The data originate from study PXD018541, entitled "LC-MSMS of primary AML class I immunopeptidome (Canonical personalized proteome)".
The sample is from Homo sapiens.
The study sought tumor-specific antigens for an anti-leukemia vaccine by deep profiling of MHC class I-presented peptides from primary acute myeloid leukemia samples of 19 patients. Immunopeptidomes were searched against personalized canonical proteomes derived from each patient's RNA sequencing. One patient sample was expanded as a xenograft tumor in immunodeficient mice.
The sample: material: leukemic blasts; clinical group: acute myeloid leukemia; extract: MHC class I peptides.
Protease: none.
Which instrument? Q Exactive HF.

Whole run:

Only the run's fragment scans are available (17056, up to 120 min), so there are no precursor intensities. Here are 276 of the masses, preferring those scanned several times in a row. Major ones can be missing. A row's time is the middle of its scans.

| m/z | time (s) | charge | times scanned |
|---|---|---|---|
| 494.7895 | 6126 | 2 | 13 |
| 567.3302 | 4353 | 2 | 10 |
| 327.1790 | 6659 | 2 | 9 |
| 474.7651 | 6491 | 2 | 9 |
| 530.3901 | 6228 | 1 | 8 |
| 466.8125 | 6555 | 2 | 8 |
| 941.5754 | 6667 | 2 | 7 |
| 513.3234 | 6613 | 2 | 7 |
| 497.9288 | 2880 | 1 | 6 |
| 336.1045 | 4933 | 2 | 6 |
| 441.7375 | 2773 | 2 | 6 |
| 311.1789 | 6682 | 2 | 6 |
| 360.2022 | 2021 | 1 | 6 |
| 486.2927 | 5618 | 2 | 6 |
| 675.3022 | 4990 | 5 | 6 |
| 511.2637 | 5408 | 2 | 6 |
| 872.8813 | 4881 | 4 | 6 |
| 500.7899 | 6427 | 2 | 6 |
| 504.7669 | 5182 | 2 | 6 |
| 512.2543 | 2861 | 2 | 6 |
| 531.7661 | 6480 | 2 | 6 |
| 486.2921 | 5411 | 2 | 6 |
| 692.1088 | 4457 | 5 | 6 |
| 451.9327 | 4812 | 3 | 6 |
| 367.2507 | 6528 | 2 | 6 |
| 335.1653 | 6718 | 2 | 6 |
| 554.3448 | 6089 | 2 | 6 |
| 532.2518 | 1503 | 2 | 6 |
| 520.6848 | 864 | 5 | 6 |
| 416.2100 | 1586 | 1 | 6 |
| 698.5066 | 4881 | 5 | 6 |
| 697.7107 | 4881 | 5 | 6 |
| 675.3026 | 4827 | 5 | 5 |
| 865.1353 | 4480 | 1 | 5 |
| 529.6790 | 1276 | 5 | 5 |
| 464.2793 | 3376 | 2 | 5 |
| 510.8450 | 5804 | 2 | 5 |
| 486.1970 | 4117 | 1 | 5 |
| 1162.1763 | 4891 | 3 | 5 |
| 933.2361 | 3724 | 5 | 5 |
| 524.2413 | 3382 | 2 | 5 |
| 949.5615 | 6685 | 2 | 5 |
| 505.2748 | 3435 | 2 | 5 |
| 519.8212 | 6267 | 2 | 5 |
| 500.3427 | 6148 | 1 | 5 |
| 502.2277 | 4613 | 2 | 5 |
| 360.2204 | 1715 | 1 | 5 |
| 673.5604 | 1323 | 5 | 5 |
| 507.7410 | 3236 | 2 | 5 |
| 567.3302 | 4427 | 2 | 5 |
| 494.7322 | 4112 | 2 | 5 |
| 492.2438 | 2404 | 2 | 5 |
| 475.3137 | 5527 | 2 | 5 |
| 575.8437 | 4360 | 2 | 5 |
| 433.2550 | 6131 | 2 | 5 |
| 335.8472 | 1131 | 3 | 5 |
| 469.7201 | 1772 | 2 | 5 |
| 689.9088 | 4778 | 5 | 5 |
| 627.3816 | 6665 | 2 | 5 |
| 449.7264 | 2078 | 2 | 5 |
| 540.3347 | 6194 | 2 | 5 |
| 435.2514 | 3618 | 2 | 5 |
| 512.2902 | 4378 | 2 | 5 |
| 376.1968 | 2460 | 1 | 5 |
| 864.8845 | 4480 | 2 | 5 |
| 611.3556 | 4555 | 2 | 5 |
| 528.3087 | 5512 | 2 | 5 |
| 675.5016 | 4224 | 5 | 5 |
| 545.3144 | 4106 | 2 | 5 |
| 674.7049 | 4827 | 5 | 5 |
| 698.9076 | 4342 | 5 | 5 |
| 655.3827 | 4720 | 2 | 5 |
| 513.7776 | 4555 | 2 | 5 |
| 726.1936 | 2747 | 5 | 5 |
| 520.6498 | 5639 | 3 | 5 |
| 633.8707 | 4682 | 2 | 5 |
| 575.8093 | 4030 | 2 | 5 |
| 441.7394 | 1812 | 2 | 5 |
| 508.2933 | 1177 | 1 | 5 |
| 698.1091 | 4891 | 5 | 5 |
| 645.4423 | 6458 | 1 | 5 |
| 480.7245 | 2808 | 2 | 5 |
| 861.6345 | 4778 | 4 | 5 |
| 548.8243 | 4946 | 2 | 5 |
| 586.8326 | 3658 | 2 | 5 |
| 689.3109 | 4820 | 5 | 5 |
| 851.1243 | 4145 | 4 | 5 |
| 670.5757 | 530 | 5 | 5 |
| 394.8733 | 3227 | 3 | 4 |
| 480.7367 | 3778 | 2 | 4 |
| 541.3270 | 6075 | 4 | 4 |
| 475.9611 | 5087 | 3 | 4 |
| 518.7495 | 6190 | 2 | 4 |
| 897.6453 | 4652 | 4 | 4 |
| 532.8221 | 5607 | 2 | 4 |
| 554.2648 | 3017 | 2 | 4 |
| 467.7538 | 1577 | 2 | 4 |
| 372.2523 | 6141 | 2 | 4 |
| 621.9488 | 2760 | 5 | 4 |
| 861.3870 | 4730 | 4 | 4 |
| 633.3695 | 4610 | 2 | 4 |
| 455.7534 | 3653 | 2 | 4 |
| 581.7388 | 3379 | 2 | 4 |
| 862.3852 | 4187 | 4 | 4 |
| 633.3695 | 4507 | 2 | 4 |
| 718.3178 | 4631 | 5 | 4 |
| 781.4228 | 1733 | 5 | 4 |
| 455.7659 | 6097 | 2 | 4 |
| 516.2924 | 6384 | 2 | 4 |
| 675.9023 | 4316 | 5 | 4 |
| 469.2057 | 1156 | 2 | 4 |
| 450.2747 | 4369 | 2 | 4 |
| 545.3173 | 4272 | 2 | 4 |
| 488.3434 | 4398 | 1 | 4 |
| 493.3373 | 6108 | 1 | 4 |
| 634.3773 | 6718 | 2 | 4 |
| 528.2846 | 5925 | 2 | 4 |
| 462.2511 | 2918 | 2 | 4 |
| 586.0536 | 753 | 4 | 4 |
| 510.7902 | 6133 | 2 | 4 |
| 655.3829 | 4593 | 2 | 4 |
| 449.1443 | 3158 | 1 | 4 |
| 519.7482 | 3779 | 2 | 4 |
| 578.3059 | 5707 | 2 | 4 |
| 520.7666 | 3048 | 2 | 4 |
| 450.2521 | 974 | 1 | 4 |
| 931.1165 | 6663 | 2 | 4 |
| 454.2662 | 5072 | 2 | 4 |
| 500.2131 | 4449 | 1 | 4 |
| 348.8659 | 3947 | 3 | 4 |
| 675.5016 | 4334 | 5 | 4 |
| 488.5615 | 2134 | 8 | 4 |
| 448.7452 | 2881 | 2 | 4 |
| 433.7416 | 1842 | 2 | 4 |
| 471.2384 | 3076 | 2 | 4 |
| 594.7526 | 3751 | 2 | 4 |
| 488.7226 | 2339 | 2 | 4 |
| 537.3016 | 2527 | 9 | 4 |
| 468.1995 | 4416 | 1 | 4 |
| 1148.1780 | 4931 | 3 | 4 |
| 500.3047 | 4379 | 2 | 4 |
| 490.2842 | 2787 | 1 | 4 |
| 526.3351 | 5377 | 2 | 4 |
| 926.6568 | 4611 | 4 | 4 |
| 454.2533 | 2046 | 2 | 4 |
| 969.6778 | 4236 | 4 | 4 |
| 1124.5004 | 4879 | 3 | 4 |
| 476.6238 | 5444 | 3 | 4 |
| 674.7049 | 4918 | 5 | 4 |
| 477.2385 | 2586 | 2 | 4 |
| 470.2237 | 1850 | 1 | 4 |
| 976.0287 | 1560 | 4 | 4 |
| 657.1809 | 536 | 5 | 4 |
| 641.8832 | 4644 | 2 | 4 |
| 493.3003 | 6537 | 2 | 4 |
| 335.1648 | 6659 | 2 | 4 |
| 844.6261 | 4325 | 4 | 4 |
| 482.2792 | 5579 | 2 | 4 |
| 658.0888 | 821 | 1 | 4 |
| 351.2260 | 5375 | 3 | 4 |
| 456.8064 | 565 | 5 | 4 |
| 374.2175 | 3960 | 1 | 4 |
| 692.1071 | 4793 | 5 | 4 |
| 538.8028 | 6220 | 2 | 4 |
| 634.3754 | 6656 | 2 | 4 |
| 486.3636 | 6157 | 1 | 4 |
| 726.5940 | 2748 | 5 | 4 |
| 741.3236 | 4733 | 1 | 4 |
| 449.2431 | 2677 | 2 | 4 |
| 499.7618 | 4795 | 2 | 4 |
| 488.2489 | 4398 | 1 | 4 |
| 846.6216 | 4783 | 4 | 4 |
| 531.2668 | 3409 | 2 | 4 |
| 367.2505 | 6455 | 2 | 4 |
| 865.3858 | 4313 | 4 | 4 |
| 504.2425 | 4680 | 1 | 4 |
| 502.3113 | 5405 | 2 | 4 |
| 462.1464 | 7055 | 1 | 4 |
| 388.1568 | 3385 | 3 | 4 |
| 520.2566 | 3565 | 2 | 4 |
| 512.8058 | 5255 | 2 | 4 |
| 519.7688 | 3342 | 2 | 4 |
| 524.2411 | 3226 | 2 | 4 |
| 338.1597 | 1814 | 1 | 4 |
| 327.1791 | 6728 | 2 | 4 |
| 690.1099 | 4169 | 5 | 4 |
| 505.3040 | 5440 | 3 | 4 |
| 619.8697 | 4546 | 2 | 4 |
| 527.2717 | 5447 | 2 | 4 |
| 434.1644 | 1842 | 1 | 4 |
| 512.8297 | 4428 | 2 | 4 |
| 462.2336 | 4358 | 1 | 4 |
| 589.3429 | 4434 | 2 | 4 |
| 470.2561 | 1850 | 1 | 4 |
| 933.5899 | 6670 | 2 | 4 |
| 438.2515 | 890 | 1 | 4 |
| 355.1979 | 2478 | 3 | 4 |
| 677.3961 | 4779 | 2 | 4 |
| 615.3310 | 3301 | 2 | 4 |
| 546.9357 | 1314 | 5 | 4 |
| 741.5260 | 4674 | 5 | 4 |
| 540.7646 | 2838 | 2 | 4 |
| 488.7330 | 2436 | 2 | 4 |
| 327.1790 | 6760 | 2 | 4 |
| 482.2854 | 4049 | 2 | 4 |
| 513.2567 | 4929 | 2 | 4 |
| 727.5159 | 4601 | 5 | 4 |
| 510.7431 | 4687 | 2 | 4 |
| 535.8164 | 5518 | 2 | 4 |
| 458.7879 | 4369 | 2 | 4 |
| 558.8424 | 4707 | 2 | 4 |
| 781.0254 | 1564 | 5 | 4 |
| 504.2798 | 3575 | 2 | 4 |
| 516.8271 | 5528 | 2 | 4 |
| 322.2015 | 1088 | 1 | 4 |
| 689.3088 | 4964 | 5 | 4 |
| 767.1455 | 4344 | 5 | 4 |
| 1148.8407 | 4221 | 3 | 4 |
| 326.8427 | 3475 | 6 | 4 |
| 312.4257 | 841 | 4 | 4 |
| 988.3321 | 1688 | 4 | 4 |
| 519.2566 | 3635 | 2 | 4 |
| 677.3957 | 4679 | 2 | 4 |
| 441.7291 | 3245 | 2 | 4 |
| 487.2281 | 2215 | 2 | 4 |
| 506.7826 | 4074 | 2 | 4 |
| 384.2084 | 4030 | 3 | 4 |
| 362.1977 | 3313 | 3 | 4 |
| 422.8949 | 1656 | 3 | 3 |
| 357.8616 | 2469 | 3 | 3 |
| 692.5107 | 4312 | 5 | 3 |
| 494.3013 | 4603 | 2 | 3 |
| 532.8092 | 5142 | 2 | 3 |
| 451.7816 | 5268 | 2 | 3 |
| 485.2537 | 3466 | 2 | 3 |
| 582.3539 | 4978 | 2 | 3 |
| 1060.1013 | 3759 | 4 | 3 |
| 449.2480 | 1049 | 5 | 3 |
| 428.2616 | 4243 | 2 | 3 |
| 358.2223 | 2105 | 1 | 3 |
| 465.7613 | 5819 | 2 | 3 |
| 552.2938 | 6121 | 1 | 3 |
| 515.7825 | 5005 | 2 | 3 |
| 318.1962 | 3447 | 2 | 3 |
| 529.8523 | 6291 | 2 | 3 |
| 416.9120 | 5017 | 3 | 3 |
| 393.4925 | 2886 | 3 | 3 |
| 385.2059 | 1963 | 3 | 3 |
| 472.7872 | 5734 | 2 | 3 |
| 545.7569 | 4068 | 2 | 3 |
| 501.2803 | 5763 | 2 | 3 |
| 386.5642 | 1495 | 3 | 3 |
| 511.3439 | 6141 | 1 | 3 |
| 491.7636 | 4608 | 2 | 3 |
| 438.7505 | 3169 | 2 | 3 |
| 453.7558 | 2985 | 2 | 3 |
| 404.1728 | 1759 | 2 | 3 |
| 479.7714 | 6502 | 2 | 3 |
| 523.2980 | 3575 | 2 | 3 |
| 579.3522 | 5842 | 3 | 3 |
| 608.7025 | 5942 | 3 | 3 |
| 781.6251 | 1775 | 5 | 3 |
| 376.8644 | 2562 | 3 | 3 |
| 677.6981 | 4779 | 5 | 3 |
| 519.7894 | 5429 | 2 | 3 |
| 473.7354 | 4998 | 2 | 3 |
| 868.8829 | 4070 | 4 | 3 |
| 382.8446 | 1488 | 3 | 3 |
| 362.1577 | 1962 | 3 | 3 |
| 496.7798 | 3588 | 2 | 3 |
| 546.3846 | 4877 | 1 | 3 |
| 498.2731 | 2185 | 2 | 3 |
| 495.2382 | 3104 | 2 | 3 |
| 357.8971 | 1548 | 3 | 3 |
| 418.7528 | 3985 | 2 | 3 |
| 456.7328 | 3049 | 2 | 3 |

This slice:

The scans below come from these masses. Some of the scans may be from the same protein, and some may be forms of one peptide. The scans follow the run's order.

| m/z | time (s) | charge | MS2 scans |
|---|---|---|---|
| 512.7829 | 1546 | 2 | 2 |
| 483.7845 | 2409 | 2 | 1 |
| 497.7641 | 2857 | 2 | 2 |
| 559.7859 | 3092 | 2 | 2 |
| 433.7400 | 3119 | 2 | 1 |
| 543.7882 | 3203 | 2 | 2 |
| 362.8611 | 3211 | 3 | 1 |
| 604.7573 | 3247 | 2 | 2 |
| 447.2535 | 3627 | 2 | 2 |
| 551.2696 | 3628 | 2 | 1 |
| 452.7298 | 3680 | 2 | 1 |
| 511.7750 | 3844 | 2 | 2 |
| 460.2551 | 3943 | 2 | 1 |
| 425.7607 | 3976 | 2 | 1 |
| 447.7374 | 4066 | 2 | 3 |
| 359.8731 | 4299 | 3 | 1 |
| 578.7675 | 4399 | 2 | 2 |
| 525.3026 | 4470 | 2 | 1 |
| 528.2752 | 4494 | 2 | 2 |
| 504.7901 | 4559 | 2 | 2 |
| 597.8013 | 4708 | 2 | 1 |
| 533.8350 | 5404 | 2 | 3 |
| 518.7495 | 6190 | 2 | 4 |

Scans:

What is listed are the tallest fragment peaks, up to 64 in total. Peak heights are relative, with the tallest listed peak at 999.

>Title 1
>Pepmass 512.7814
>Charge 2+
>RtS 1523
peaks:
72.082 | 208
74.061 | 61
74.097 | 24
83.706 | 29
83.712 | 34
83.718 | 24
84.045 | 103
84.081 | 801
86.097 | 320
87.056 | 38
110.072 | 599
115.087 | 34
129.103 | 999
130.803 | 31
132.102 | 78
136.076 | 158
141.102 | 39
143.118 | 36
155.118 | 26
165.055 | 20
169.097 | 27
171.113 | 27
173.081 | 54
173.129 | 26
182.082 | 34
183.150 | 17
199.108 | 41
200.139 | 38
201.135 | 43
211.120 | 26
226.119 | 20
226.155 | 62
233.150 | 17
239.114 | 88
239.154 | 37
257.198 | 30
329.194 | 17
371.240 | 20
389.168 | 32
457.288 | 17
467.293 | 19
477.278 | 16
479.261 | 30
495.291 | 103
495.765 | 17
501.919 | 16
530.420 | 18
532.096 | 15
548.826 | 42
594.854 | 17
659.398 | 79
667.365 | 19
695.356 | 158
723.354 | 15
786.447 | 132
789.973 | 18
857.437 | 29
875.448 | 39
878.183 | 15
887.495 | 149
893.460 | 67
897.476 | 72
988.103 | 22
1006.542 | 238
What each peak is:
132.102 y1
233.150 y2
786.447 y7
887.495 y8
239.114 b2
695.356 b6
893.460 b8
875.448 b8-H2O
211.120 a2
667.365 a6
329.194 internal TAR
74.061 imm. T
84.045 imm. Q-NH3
86.097 imm. L/I
110.072 imm. H
ID: HTARTQPTL (very strong)

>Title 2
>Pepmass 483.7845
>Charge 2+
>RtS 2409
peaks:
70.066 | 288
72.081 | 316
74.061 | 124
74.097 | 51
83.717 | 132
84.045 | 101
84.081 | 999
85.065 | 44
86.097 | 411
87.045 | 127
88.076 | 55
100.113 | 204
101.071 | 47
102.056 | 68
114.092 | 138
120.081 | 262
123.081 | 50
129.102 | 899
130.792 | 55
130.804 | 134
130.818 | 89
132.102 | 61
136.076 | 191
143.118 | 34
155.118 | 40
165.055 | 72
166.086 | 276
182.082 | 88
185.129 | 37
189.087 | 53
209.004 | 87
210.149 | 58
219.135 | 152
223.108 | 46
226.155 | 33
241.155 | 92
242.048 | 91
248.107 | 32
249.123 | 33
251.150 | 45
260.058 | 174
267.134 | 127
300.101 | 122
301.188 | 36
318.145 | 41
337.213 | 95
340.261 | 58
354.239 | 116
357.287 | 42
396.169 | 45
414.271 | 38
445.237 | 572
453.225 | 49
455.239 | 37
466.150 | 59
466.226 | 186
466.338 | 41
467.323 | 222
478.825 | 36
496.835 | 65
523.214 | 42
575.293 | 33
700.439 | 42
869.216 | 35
What each peak is:
166.086 y1
267.134 y2
301.188 b3
700.439 b7
249.123 y2-H2O
74.061 imm. T
84.081 imm. K-NH3
86.097 imm. L/I
120.081 imm. F
ID: KTAKLASTF (strong)

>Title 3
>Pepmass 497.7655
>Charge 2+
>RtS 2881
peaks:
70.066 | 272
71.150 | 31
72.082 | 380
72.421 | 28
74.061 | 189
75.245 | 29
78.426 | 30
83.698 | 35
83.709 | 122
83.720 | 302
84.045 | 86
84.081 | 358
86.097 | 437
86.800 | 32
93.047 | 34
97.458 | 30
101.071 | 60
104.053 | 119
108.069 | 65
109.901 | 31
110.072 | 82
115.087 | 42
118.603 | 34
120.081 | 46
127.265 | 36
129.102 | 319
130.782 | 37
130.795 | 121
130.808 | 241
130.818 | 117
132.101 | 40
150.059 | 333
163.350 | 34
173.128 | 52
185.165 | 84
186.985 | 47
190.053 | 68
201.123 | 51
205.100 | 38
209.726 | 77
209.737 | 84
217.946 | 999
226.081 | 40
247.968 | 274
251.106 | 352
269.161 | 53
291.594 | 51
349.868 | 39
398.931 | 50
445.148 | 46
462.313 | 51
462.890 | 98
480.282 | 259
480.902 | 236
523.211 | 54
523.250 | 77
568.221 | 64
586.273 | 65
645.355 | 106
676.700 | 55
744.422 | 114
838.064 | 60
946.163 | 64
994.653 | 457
What each peak is:
150.059 y1
251.106 y2
645.355 b6
744.422 b7
72.082 imm. V
74.061 imm. T
84.045 imm. Q-NH3
84.081 imm. K-NH3
86.097 imm. L/I
101.071 imm. Q
104.053 imm. M
ID: KTSSQLVTM (strong)

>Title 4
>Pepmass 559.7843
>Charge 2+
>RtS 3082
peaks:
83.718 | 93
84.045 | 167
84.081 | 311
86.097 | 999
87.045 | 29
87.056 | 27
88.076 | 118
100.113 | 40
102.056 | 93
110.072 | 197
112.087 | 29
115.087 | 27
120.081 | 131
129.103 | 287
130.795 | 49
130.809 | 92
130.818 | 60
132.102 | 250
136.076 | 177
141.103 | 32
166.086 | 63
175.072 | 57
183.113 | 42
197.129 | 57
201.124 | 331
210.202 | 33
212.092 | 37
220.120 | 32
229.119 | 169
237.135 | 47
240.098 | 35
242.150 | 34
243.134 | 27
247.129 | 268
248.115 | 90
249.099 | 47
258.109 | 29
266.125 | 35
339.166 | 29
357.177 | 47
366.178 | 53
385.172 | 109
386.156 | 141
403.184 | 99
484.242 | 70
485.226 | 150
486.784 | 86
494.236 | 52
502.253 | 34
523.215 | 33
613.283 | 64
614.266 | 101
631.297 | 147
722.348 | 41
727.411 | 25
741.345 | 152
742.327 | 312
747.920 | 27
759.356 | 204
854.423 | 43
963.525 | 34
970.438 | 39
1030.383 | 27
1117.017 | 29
What each peak is:
132.102 y1
247.129 y2
266.125 b2
403.184 b3
502.253 b4
631.297 b5
759.356 b6
494.236 b8++
229.119 y2-H2O
248.115 b2-H2O
249.099 b2-NH3
385.172 b3-H2O
386.156 b3-NH3
484.242 b4-H2O
485.226 b4-NH3
613.283 b5-H2O
614.266 b5-NH3
741.345 b6-H2O
742.327 b6-NH3
854.423 b7-H2O
970.438 b8-NH3
237.135 internal HV
240.098 internal EQ-H2O
242.150 internal QL
258.109 internal EQ
339.166 internal VEQ-H2O
357.177 internal VEQ
366.178 internal HVE
84.045 imm. E-H2O
86.097 imm. L/I
102.056 imm. E
110.072 imm. H
ID: QHHVEQLDL (very strong)

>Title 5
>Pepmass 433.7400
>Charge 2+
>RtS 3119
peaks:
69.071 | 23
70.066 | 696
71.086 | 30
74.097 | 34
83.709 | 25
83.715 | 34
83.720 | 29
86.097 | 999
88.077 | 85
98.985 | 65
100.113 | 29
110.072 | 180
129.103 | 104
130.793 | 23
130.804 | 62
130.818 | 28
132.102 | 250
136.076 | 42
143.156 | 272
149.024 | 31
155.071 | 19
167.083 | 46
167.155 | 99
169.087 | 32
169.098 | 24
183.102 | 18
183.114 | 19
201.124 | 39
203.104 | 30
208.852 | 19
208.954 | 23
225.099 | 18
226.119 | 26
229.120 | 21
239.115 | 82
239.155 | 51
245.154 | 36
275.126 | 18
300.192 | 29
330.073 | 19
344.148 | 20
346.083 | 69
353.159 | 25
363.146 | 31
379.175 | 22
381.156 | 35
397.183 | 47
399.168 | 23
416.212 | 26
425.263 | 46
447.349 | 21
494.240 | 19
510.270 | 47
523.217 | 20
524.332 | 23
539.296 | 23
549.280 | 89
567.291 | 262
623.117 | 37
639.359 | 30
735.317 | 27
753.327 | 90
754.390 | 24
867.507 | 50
What each peak is:
132.102 y1
300.192 y3
239.115 b2
397.183 b4
510.270 b5
567.291 b6
379.175 b4-H2O
549.280 b6-H2O
539.296 a6
169.098 internal PA
225.099 internal HS
226.119 internal GPA
70.066 imm. P
86.097 imm. L/I
110.072 imm. H
ID: THSALGPAL (very strong)

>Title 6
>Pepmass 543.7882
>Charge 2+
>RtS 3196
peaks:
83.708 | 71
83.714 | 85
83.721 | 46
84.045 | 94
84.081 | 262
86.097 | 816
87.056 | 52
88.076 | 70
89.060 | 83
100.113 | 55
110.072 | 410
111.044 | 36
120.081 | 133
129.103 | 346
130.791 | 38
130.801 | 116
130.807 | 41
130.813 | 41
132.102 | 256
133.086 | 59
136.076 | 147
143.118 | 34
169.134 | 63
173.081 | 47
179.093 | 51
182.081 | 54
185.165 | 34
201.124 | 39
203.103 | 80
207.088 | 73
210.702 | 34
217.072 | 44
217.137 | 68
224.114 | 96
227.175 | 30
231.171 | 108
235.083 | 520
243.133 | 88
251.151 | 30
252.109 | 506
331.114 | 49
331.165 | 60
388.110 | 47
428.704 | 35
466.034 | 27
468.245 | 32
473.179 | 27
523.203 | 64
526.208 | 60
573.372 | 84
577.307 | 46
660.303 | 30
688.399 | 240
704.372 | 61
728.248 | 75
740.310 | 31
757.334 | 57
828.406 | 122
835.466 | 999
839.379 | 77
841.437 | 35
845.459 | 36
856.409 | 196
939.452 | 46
What each peak is:
132.102 y1
231.171 y2
573.372 y5
688.399 y6
835.466 y7
252.109 b2
757.334 b6
856.409 b7
428.704 b7++
235.083 b2-NH3
740.310 b6-NH3
839.379 b7-NH3
87.056 a1
224.114 a2
828.406 a7
86.097 imm. L/I
110.072 imm. H
120.081 imm. F
ID: NHFDRSVVL (very strong)

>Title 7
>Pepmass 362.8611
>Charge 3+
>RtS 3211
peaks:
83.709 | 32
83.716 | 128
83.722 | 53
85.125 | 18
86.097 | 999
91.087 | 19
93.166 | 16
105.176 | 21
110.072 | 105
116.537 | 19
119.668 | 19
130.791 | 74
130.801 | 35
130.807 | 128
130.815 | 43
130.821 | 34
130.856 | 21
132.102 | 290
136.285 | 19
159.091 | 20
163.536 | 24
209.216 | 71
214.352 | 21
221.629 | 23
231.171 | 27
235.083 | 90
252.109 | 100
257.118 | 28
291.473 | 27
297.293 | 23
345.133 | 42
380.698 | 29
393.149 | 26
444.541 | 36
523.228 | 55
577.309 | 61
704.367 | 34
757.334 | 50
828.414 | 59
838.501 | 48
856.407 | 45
The same neutral mass as scan 6, at another charge and at about the same time. The peaks in common include scan 6's b2, b6, b7, y1 and y2.
What each peak is:
132.102 y1
231.171 y2
252.109 b2
757.334 b6
856.407 b7
235.083 b2-NH3
828.414 a7
86.097 imm. L/I
110.072 imm. H
ID: NHFDRSVVL (very strong)

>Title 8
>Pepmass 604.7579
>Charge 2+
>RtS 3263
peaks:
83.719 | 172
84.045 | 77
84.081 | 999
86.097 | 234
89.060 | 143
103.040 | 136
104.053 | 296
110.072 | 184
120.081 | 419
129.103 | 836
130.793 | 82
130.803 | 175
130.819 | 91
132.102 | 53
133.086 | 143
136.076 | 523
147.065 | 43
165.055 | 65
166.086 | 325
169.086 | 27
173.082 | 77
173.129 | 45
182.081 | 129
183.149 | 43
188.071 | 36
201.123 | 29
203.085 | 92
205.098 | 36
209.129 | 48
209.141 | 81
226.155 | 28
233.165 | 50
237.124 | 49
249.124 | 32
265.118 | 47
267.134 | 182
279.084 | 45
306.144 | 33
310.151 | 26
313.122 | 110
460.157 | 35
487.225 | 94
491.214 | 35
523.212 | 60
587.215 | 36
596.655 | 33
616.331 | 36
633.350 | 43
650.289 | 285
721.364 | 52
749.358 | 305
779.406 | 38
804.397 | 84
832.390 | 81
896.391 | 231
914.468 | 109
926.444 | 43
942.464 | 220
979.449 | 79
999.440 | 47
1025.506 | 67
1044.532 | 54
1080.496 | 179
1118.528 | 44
What each peak is:
182.081 y1
313.122 y2
460.157 y3
487.225 b4
650.289 b5
749.358 b6
896.391 b7
832.390 b7-CH4SO
721.364 a6
104.053 imm. M
136.076 imm. Y
ID: TRNDYVM[Oxidation]MY (very strong)

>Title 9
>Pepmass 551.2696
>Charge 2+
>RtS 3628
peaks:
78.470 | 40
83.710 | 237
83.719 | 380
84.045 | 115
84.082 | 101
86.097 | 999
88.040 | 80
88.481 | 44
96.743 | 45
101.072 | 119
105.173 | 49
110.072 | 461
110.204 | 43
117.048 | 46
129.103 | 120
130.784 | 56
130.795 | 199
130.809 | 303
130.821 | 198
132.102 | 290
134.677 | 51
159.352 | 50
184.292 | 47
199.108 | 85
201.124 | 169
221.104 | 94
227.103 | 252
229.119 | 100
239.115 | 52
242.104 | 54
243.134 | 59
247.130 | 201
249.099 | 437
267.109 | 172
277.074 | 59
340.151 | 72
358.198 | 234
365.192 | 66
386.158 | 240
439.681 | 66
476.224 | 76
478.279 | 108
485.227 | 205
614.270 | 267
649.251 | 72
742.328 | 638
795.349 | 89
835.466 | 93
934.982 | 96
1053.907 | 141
Relative to scan 4, this peptide measures about 17.03 Da lighter. The peaks in common include that scan's y1 and y2. Moved by the same mass: that scan's b2 to 249.099, b3 to 386.158, b4 to 485.227, b5 to 614.270, b6 to 742.328.
What each peak is:
132.102 y1
247.130 y2
249.099 b2
386.158 b3
485.227 b4
614.270 b5
742.328 b6
229.119 y2-H2O
84.045 a1
221.104 a2
86.097 imm. L/I
88.040 imm. D
101.072 imm. Q
110.072 imm. H
ID: [Gln->pyro-Glu]-QHHVEQLDL (very strong)

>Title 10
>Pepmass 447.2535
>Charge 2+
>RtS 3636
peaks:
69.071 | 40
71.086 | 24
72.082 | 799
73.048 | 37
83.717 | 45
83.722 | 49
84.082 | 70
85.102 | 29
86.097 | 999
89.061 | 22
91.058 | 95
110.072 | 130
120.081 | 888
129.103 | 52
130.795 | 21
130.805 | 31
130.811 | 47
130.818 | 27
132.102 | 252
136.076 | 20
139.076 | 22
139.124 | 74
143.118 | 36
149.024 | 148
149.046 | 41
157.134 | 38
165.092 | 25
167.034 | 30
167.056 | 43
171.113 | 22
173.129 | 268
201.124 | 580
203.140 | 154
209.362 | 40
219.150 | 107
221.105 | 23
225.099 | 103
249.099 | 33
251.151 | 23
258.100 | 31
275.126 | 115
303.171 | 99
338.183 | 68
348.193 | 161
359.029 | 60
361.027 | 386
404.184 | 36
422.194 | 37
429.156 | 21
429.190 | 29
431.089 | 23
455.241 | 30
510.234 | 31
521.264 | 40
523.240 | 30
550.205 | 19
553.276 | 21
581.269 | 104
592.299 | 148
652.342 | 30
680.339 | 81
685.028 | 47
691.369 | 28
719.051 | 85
What each peak is:
132.102 y1
203.140 y2
275.126 b2
422.194 b3
521.264 b4
592.299 b5
691.369 b6
404.184 b3-H2O
143.118 internal VA-CO
171.113 internal VA
455.241 internal HFVA
72.082 imm. V
86.097 imm. L/I
110.072 imm. H
120.081 imm. F
ID: HHFVAVAL (very strong)

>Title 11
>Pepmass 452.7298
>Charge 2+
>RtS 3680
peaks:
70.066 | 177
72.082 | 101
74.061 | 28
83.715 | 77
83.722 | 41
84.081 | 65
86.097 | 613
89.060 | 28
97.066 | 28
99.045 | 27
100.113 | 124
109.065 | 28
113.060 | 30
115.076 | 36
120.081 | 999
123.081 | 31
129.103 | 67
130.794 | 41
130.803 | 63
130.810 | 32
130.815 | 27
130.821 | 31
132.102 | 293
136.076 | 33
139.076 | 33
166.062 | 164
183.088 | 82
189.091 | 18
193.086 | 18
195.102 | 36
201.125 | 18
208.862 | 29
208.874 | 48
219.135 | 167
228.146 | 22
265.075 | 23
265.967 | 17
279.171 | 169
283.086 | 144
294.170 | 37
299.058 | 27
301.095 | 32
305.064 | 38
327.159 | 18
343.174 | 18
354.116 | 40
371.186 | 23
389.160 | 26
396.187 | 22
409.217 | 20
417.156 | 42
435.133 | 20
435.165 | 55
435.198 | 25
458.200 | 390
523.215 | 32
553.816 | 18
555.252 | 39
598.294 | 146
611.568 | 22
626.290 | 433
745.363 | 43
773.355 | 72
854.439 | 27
What each peak is:
132.102 y1
279.171 y2
228.146 b2
343.174 b3
458.200 b4
555.252 b5
626.290 b6
773.355 b7
598.294 a6
745.363 a7
70.066 imm. P
86.097 imm. L/I
120.081 imm. F
ID: ARDDPAFL (very strong)

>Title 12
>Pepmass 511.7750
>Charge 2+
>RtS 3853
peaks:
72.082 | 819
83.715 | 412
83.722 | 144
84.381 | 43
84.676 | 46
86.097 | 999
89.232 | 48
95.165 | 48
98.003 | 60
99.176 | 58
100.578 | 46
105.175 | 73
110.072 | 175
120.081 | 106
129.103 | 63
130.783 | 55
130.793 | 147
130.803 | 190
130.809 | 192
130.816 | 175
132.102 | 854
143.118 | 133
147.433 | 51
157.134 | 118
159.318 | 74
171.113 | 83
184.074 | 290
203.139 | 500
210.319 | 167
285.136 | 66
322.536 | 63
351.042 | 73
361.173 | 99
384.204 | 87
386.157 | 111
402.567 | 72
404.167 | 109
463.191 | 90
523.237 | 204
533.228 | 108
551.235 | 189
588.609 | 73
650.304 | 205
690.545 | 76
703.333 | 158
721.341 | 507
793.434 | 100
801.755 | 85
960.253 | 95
Against scan 10, this peptide measures about 129.04 Da heavier. Shared peaks include scan 10's y1 and y2. Shifted by that mass: scan 10's b2 to 404.167 (b3 here), b3 to 551.235 (b4 here), b4 to 650.304 (b5 here), b5 to 721.341 (b6 here).
What each peak is:
132.102 y1
203.139 y2
404.167 b3
551.235 b4
650.304 b5
721.341 b6
361.173 b6++
386.157 b3-H2O
533.228 b4-H2O
703.333 b6-H2O
523.237 a4
143.118 internal VA-CO
171.113 internal VA
285.136 internal HF
384.204 internal HFV
72.082 imm. V
86.097 imm. L/I
110.072 imm. H
120.081 imm. F
ID: EHHFVAVAL (very strong)

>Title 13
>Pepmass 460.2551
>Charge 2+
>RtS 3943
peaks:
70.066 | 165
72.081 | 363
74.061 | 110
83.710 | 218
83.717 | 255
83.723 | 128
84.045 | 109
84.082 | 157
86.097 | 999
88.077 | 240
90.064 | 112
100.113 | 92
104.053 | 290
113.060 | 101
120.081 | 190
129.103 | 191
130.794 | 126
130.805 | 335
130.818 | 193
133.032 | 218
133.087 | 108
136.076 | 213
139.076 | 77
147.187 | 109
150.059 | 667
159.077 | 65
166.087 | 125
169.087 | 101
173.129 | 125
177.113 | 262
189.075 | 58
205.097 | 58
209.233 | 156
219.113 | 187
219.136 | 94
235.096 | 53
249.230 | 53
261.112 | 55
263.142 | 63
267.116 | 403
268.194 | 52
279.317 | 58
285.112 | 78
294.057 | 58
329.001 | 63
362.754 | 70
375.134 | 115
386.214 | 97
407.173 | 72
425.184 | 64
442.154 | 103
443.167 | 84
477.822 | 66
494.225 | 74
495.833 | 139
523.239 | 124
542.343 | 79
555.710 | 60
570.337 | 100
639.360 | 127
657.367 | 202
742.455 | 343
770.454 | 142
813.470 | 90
What each peak is:
150.059 y1
263.142 y2
159.077 b2
386.214 b4
570.337 b6
657.367 b7
770.454 b8
639.360 b7-H2O
542.343 a6
742.455 a8
74.061 imm. T
86.097 imm. L/I
104.053 imm. M
ID: GTARLASLM (very strong)

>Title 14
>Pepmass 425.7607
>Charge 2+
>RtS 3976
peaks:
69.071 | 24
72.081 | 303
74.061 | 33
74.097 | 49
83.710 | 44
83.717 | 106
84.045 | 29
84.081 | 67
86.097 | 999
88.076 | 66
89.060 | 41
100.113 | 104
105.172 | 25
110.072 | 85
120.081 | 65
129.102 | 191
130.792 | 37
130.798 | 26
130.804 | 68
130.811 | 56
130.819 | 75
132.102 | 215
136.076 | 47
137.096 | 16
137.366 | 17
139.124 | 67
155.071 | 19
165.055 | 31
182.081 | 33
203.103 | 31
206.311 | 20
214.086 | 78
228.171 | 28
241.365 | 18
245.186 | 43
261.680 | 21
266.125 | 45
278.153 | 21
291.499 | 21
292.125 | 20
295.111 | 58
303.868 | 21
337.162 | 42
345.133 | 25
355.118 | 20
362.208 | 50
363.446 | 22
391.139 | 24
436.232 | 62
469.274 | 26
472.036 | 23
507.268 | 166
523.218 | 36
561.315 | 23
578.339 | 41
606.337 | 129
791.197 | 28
What each peak is:
132.102 y1
245.186 y2
266.125 b2
337.162 b3
436.232 b4
507.268 b5
606.337 b6
578.339 a6
72.081 imm. V
84.045 imm. Q-NH3
86.097 imm. L/I
110.072 imm. H
ID: HQAVAVIL (strong)

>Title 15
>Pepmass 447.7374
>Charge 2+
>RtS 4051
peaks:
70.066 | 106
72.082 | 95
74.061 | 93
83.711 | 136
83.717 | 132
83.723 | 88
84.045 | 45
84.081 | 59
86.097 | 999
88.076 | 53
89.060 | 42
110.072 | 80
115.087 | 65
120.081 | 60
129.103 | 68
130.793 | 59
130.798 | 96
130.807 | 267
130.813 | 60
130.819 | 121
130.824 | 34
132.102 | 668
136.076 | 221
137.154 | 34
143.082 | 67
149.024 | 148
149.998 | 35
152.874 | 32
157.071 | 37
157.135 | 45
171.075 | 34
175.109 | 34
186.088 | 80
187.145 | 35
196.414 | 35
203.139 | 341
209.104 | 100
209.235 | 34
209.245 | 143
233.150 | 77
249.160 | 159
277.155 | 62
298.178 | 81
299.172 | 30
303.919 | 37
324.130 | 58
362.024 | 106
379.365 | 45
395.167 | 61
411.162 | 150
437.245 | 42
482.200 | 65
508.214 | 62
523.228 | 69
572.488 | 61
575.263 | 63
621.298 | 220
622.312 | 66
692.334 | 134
What each peak is:
132.102 y1
203.139 y2
209.104 b2
324.130 b3
411.162 b4
508.214 b5
621.298 b6
692.334 b7
115.087 internal AA-CO
143.082 internal AA
298.178 internal SPL
70.066 imm. P
86.097 imm. L/I
110.072 imm. H
ID: AHDSPLAAL (very strong)

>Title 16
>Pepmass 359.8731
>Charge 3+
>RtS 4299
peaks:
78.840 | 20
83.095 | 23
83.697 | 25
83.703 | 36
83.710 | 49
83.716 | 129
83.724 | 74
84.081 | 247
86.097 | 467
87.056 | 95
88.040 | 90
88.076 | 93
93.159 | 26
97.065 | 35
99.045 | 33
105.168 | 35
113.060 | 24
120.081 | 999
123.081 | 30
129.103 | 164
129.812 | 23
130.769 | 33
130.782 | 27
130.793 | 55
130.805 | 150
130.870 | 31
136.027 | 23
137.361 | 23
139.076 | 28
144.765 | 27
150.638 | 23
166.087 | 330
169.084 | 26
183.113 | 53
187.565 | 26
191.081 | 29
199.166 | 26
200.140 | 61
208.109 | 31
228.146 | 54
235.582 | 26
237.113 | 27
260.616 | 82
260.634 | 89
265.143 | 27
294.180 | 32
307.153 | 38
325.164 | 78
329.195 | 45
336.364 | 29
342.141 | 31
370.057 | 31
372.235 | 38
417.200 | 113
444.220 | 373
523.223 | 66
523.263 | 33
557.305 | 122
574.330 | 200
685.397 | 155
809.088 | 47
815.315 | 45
What each peak is:
166.087 y1
228.146 b2
329.195 b3
444.220 b4
557.305 b5
685.397 b6
84.081 imm. K-NH3
86.097 imm. L/I
87.056 imm. N
88.040 imm. D
120.081 imm. F
ID: RATDLKNLF (very strong)

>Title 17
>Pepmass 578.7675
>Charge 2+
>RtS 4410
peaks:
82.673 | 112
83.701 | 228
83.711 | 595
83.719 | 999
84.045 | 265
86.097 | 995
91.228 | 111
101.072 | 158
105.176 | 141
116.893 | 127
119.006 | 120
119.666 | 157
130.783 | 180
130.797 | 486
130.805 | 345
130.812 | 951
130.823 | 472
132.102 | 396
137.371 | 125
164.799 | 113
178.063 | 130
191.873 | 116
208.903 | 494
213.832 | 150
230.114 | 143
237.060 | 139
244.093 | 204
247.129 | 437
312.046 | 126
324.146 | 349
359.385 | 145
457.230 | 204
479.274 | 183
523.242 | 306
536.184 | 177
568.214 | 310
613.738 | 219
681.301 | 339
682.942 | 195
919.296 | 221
What each peak is:
132.102 y1
247.129 y2
324.146 b2
568.214 b4
681.301 b5
84.045 imm. E-H2O
86.097 imm. L/I
101.072 imm. Q
ID: WHEDITQDL (very strong)

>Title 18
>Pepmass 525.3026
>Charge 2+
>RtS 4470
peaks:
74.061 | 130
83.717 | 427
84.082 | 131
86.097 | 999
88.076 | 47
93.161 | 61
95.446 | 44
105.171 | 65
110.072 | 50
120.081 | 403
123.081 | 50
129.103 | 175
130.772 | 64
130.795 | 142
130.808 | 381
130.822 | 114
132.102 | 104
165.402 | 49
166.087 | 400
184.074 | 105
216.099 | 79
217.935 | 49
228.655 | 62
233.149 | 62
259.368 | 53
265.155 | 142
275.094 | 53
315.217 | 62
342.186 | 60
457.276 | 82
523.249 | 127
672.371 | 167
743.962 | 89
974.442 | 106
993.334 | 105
What each peak is:
166.087 y1
265.155 y2
216.099 b2
457.276 b4
672.371 b6
74.061 imm. T
84.082 imm. K-NH3
86.097 imm. L/I
120.081 imm. F
ID: NTLKNTIVF (very strong)

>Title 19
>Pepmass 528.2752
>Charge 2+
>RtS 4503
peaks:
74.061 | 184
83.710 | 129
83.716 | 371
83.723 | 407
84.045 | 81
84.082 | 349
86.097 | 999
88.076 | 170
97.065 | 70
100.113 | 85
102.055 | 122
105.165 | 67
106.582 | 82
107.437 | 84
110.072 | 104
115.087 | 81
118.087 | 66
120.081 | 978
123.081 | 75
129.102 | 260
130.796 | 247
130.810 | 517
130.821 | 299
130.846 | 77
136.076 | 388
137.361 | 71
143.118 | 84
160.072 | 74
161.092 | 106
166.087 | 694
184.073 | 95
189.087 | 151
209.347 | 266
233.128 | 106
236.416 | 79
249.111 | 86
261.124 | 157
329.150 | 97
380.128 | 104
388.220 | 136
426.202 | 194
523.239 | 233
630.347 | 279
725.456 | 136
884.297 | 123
What each peak is:
166.087 y1
329.150 y2
426.202 y3
189.087 b2
388.220 b4
630.347 b6
74.061 a1
161.092 a2
233.128 internal PY-CO
261.124 internal PY
84.045 imm. E-H2O
84.082 imm. K-NH3
86.097 imm. L/I
102.055 imm. E
120.081 imm. F
136.076 imm. Y
ID: TSAKELPYF (very strong)

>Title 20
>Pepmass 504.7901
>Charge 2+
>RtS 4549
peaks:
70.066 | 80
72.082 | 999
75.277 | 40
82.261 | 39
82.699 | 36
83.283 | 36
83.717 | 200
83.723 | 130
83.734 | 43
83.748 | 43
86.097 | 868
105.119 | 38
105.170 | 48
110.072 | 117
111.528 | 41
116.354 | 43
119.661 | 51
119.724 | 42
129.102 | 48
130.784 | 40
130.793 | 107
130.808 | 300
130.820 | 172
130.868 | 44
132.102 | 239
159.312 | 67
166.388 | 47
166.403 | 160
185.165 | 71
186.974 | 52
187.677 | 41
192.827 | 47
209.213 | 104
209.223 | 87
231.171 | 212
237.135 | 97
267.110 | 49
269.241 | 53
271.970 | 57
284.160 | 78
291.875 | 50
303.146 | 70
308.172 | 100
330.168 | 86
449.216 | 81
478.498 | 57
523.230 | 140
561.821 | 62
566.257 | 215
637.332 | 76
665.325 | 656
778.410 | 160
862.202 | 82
What each peak is:
132.102 y1
231.171 y2
237.135 b2
308.172 b3
566.257 b5
665.325 b6
778.410 b7
637.332 a6
72.082 imm. V
86.097 imm. L/I
110.072 imm. H
ID: VHAEEVIVL (very strong)

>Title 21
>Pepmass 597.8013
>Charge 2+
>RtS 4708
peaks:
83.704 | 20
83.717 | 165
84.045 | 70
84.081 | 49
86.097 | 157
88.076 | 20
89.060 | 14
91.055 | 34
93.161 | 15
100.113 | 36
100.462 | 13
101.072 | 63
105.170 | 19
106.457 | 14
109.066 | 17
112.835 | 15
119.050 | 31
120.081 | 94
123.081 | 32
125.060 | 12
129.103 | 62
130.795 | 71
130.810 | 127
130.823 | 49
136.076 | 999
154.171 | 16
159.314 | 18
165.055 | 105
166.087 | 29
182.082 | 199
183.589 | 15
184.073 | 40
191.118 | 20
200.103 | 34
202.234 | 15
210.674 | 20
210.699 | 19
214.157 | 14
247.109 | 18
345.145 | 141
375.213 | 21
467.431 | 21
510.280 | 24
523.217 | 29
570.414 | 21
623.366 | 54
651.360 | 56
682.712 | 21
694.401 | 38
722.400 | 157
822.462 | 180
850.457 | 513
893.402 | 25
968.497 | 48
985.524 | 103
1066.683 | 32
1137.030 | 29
What each peak is:
182.082 y1
345.145 y2
375.213 b3
651.360 b5
722.400 b6
850.457 b7
191.118 a2
623.366 a5
694.401 a6
822.462 a7
200.103 internal AQ
84.045 imm. Q-NH3
86.097 imm. L/I
101.072 imm. Q
120.081 imm. F
136.076 imm. Y
ID: AFRYLAQYY (very strong)

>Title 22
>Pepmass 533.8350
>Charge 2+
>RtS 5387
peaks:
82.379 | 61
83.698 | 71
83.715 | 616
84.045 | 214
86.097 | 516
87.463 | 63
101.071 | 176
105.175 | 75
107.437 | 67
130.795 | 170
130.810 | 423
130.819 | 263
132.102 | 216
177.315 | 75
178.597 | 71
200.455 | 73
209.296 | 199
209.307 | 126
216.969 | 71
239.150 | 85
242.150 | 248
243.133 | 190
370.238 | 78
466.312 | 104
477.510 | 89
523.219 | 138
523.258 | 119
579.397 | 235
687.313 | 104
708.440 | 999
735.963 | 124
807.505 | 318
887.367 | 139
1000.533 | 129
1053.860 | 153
What each peak is:
132.102 y1
466.312 b4
579.397 b5
708.440 b6
807.505 b7
242.150 y2-H2O
243.133 y2-NH3
239.150 b2-NH3
84.045 imm. E-H2O
86.097 imm. L/I
101.071 imm. Q
ID: VRPLIEVQL (very strong)

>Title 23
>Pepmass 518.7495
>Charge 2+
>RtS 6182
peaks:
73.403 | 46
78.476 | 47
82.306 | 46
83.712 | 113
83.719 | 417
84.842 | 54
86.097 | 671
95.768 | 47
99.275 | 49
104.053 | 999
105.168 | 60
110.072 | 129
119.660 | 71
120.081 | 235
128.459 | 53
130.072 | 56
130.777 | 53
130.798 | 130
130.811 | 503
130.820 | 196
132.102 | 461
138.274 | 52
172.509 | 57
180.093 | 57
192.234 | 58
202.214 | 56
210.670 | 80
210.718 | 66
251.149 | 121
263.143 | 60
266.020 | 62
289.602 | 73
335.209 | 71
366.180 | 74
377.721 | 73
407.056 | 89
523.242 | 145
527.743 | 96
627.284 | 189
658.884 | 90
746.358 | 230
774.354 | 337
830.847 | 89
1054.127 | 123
What each peak is:
132.102 y1
263.143 y2
251.149 b2
366.180 b3
627.284 b6
774.354 b7
746.358 a7
86.097 imm. L/I
104.053 imm. M
110.072 imm. H
120.081 imm. F
ID: IHDGFGFML (very strong)

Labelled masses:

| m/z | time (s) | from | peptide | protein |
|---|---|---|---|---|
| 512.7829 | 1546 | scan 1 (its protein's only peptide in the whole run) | HTARTQPTL | TAF8 (rests on one peptide) |
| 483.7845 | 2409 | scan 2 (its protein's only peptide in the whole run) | KTAKLASTF | UBAP1 (rests on one peptide) |
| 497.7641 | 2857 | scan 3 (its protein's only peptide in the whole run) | KTSSQLVTM | GTF3C5 (rests on one peptide) |
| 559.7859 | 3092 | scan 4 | QHHVEQLDL | ABCF3 |
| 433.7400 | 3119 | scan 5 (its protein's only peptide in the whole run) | THSALGPAL | SEC24B (rests on one peptide) |
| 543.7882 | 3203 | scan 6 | NHFDRSVVL | TMEM131L |
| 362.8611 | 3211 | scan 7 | NHFDRSVVL | TMEM131L |
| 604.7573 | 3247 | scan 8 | TRNDYVM[Oxidation]MY | XPO6 |
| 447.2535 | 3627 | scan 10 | HHFVAVAL | AASDHPPT |
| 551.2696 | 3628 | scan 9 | [Gln->pyro-Glu]-QHHVEQLDL | ABCF3 |
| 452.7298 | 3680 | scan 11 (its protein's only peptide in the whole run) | ARDDPAFL | UNC50 (rests on one peptide) |
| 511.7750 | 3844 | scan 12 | EHHFVAVAL | AASDHPPT |
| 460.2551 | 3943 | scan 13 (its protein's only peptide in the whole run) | GTARLASLM | MATR3 (rests on one peptide) |
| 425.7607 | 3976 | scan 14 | HQAVAVIL | TCF12 (or a close relative) |
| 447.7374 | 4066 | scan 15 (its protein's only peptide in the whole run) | AHDSPLAAL | WIPI2 (rests on one peptide) |
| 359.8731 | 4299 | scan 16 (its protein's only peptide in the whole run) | RATDLKNLF | SAFB (or a close relative) (rests on one peptide) |
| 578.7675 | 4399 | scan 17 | WHEDITQDL | EP300 |
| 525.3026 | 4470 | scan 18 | NTLKNTIVF | TMEM131L |
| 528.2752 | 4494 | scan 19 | TSAKELPYF | EP300 (or a close relative) |
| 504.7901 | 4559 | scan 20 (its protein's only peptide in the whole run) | VHAEEVIVL | KDM3B (rests on one peptide) |
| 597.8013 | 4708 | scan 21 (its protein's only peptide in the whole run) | AFRYLAQYY | CDC23 (rests on one peptide) |
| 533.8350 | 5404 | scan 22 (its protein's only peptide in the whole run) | VRPLIEVQL | MYO18A (rests on one peptide) |
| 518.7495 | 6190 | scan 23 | IHDGFGFML | LBR |

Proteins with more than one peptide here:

- Scans 6, 7 and 18: 2 peptides of Transmembrane protein 131-like (TMEM131L, A2VDJ0). These scans cover residues 414-422 and 1058-1066 of its 1609 residues.
- Scans 10 and 12: 2 peptides of L-aminoadipate-semialdehyde dehydrogenase-phosphopantetheinyl transferase (AASDHPPT, Q9NRN7). These scans cover residues 237-245 of its 309 residues.
- Scans 17 and 19: 2 peptides of Histone acetyltransferase p300 (EP300, Q09472). These scans cover residues 571-579 and 1496-1504 of its 2414 residues. 1 of the peptides could also come from a close relative.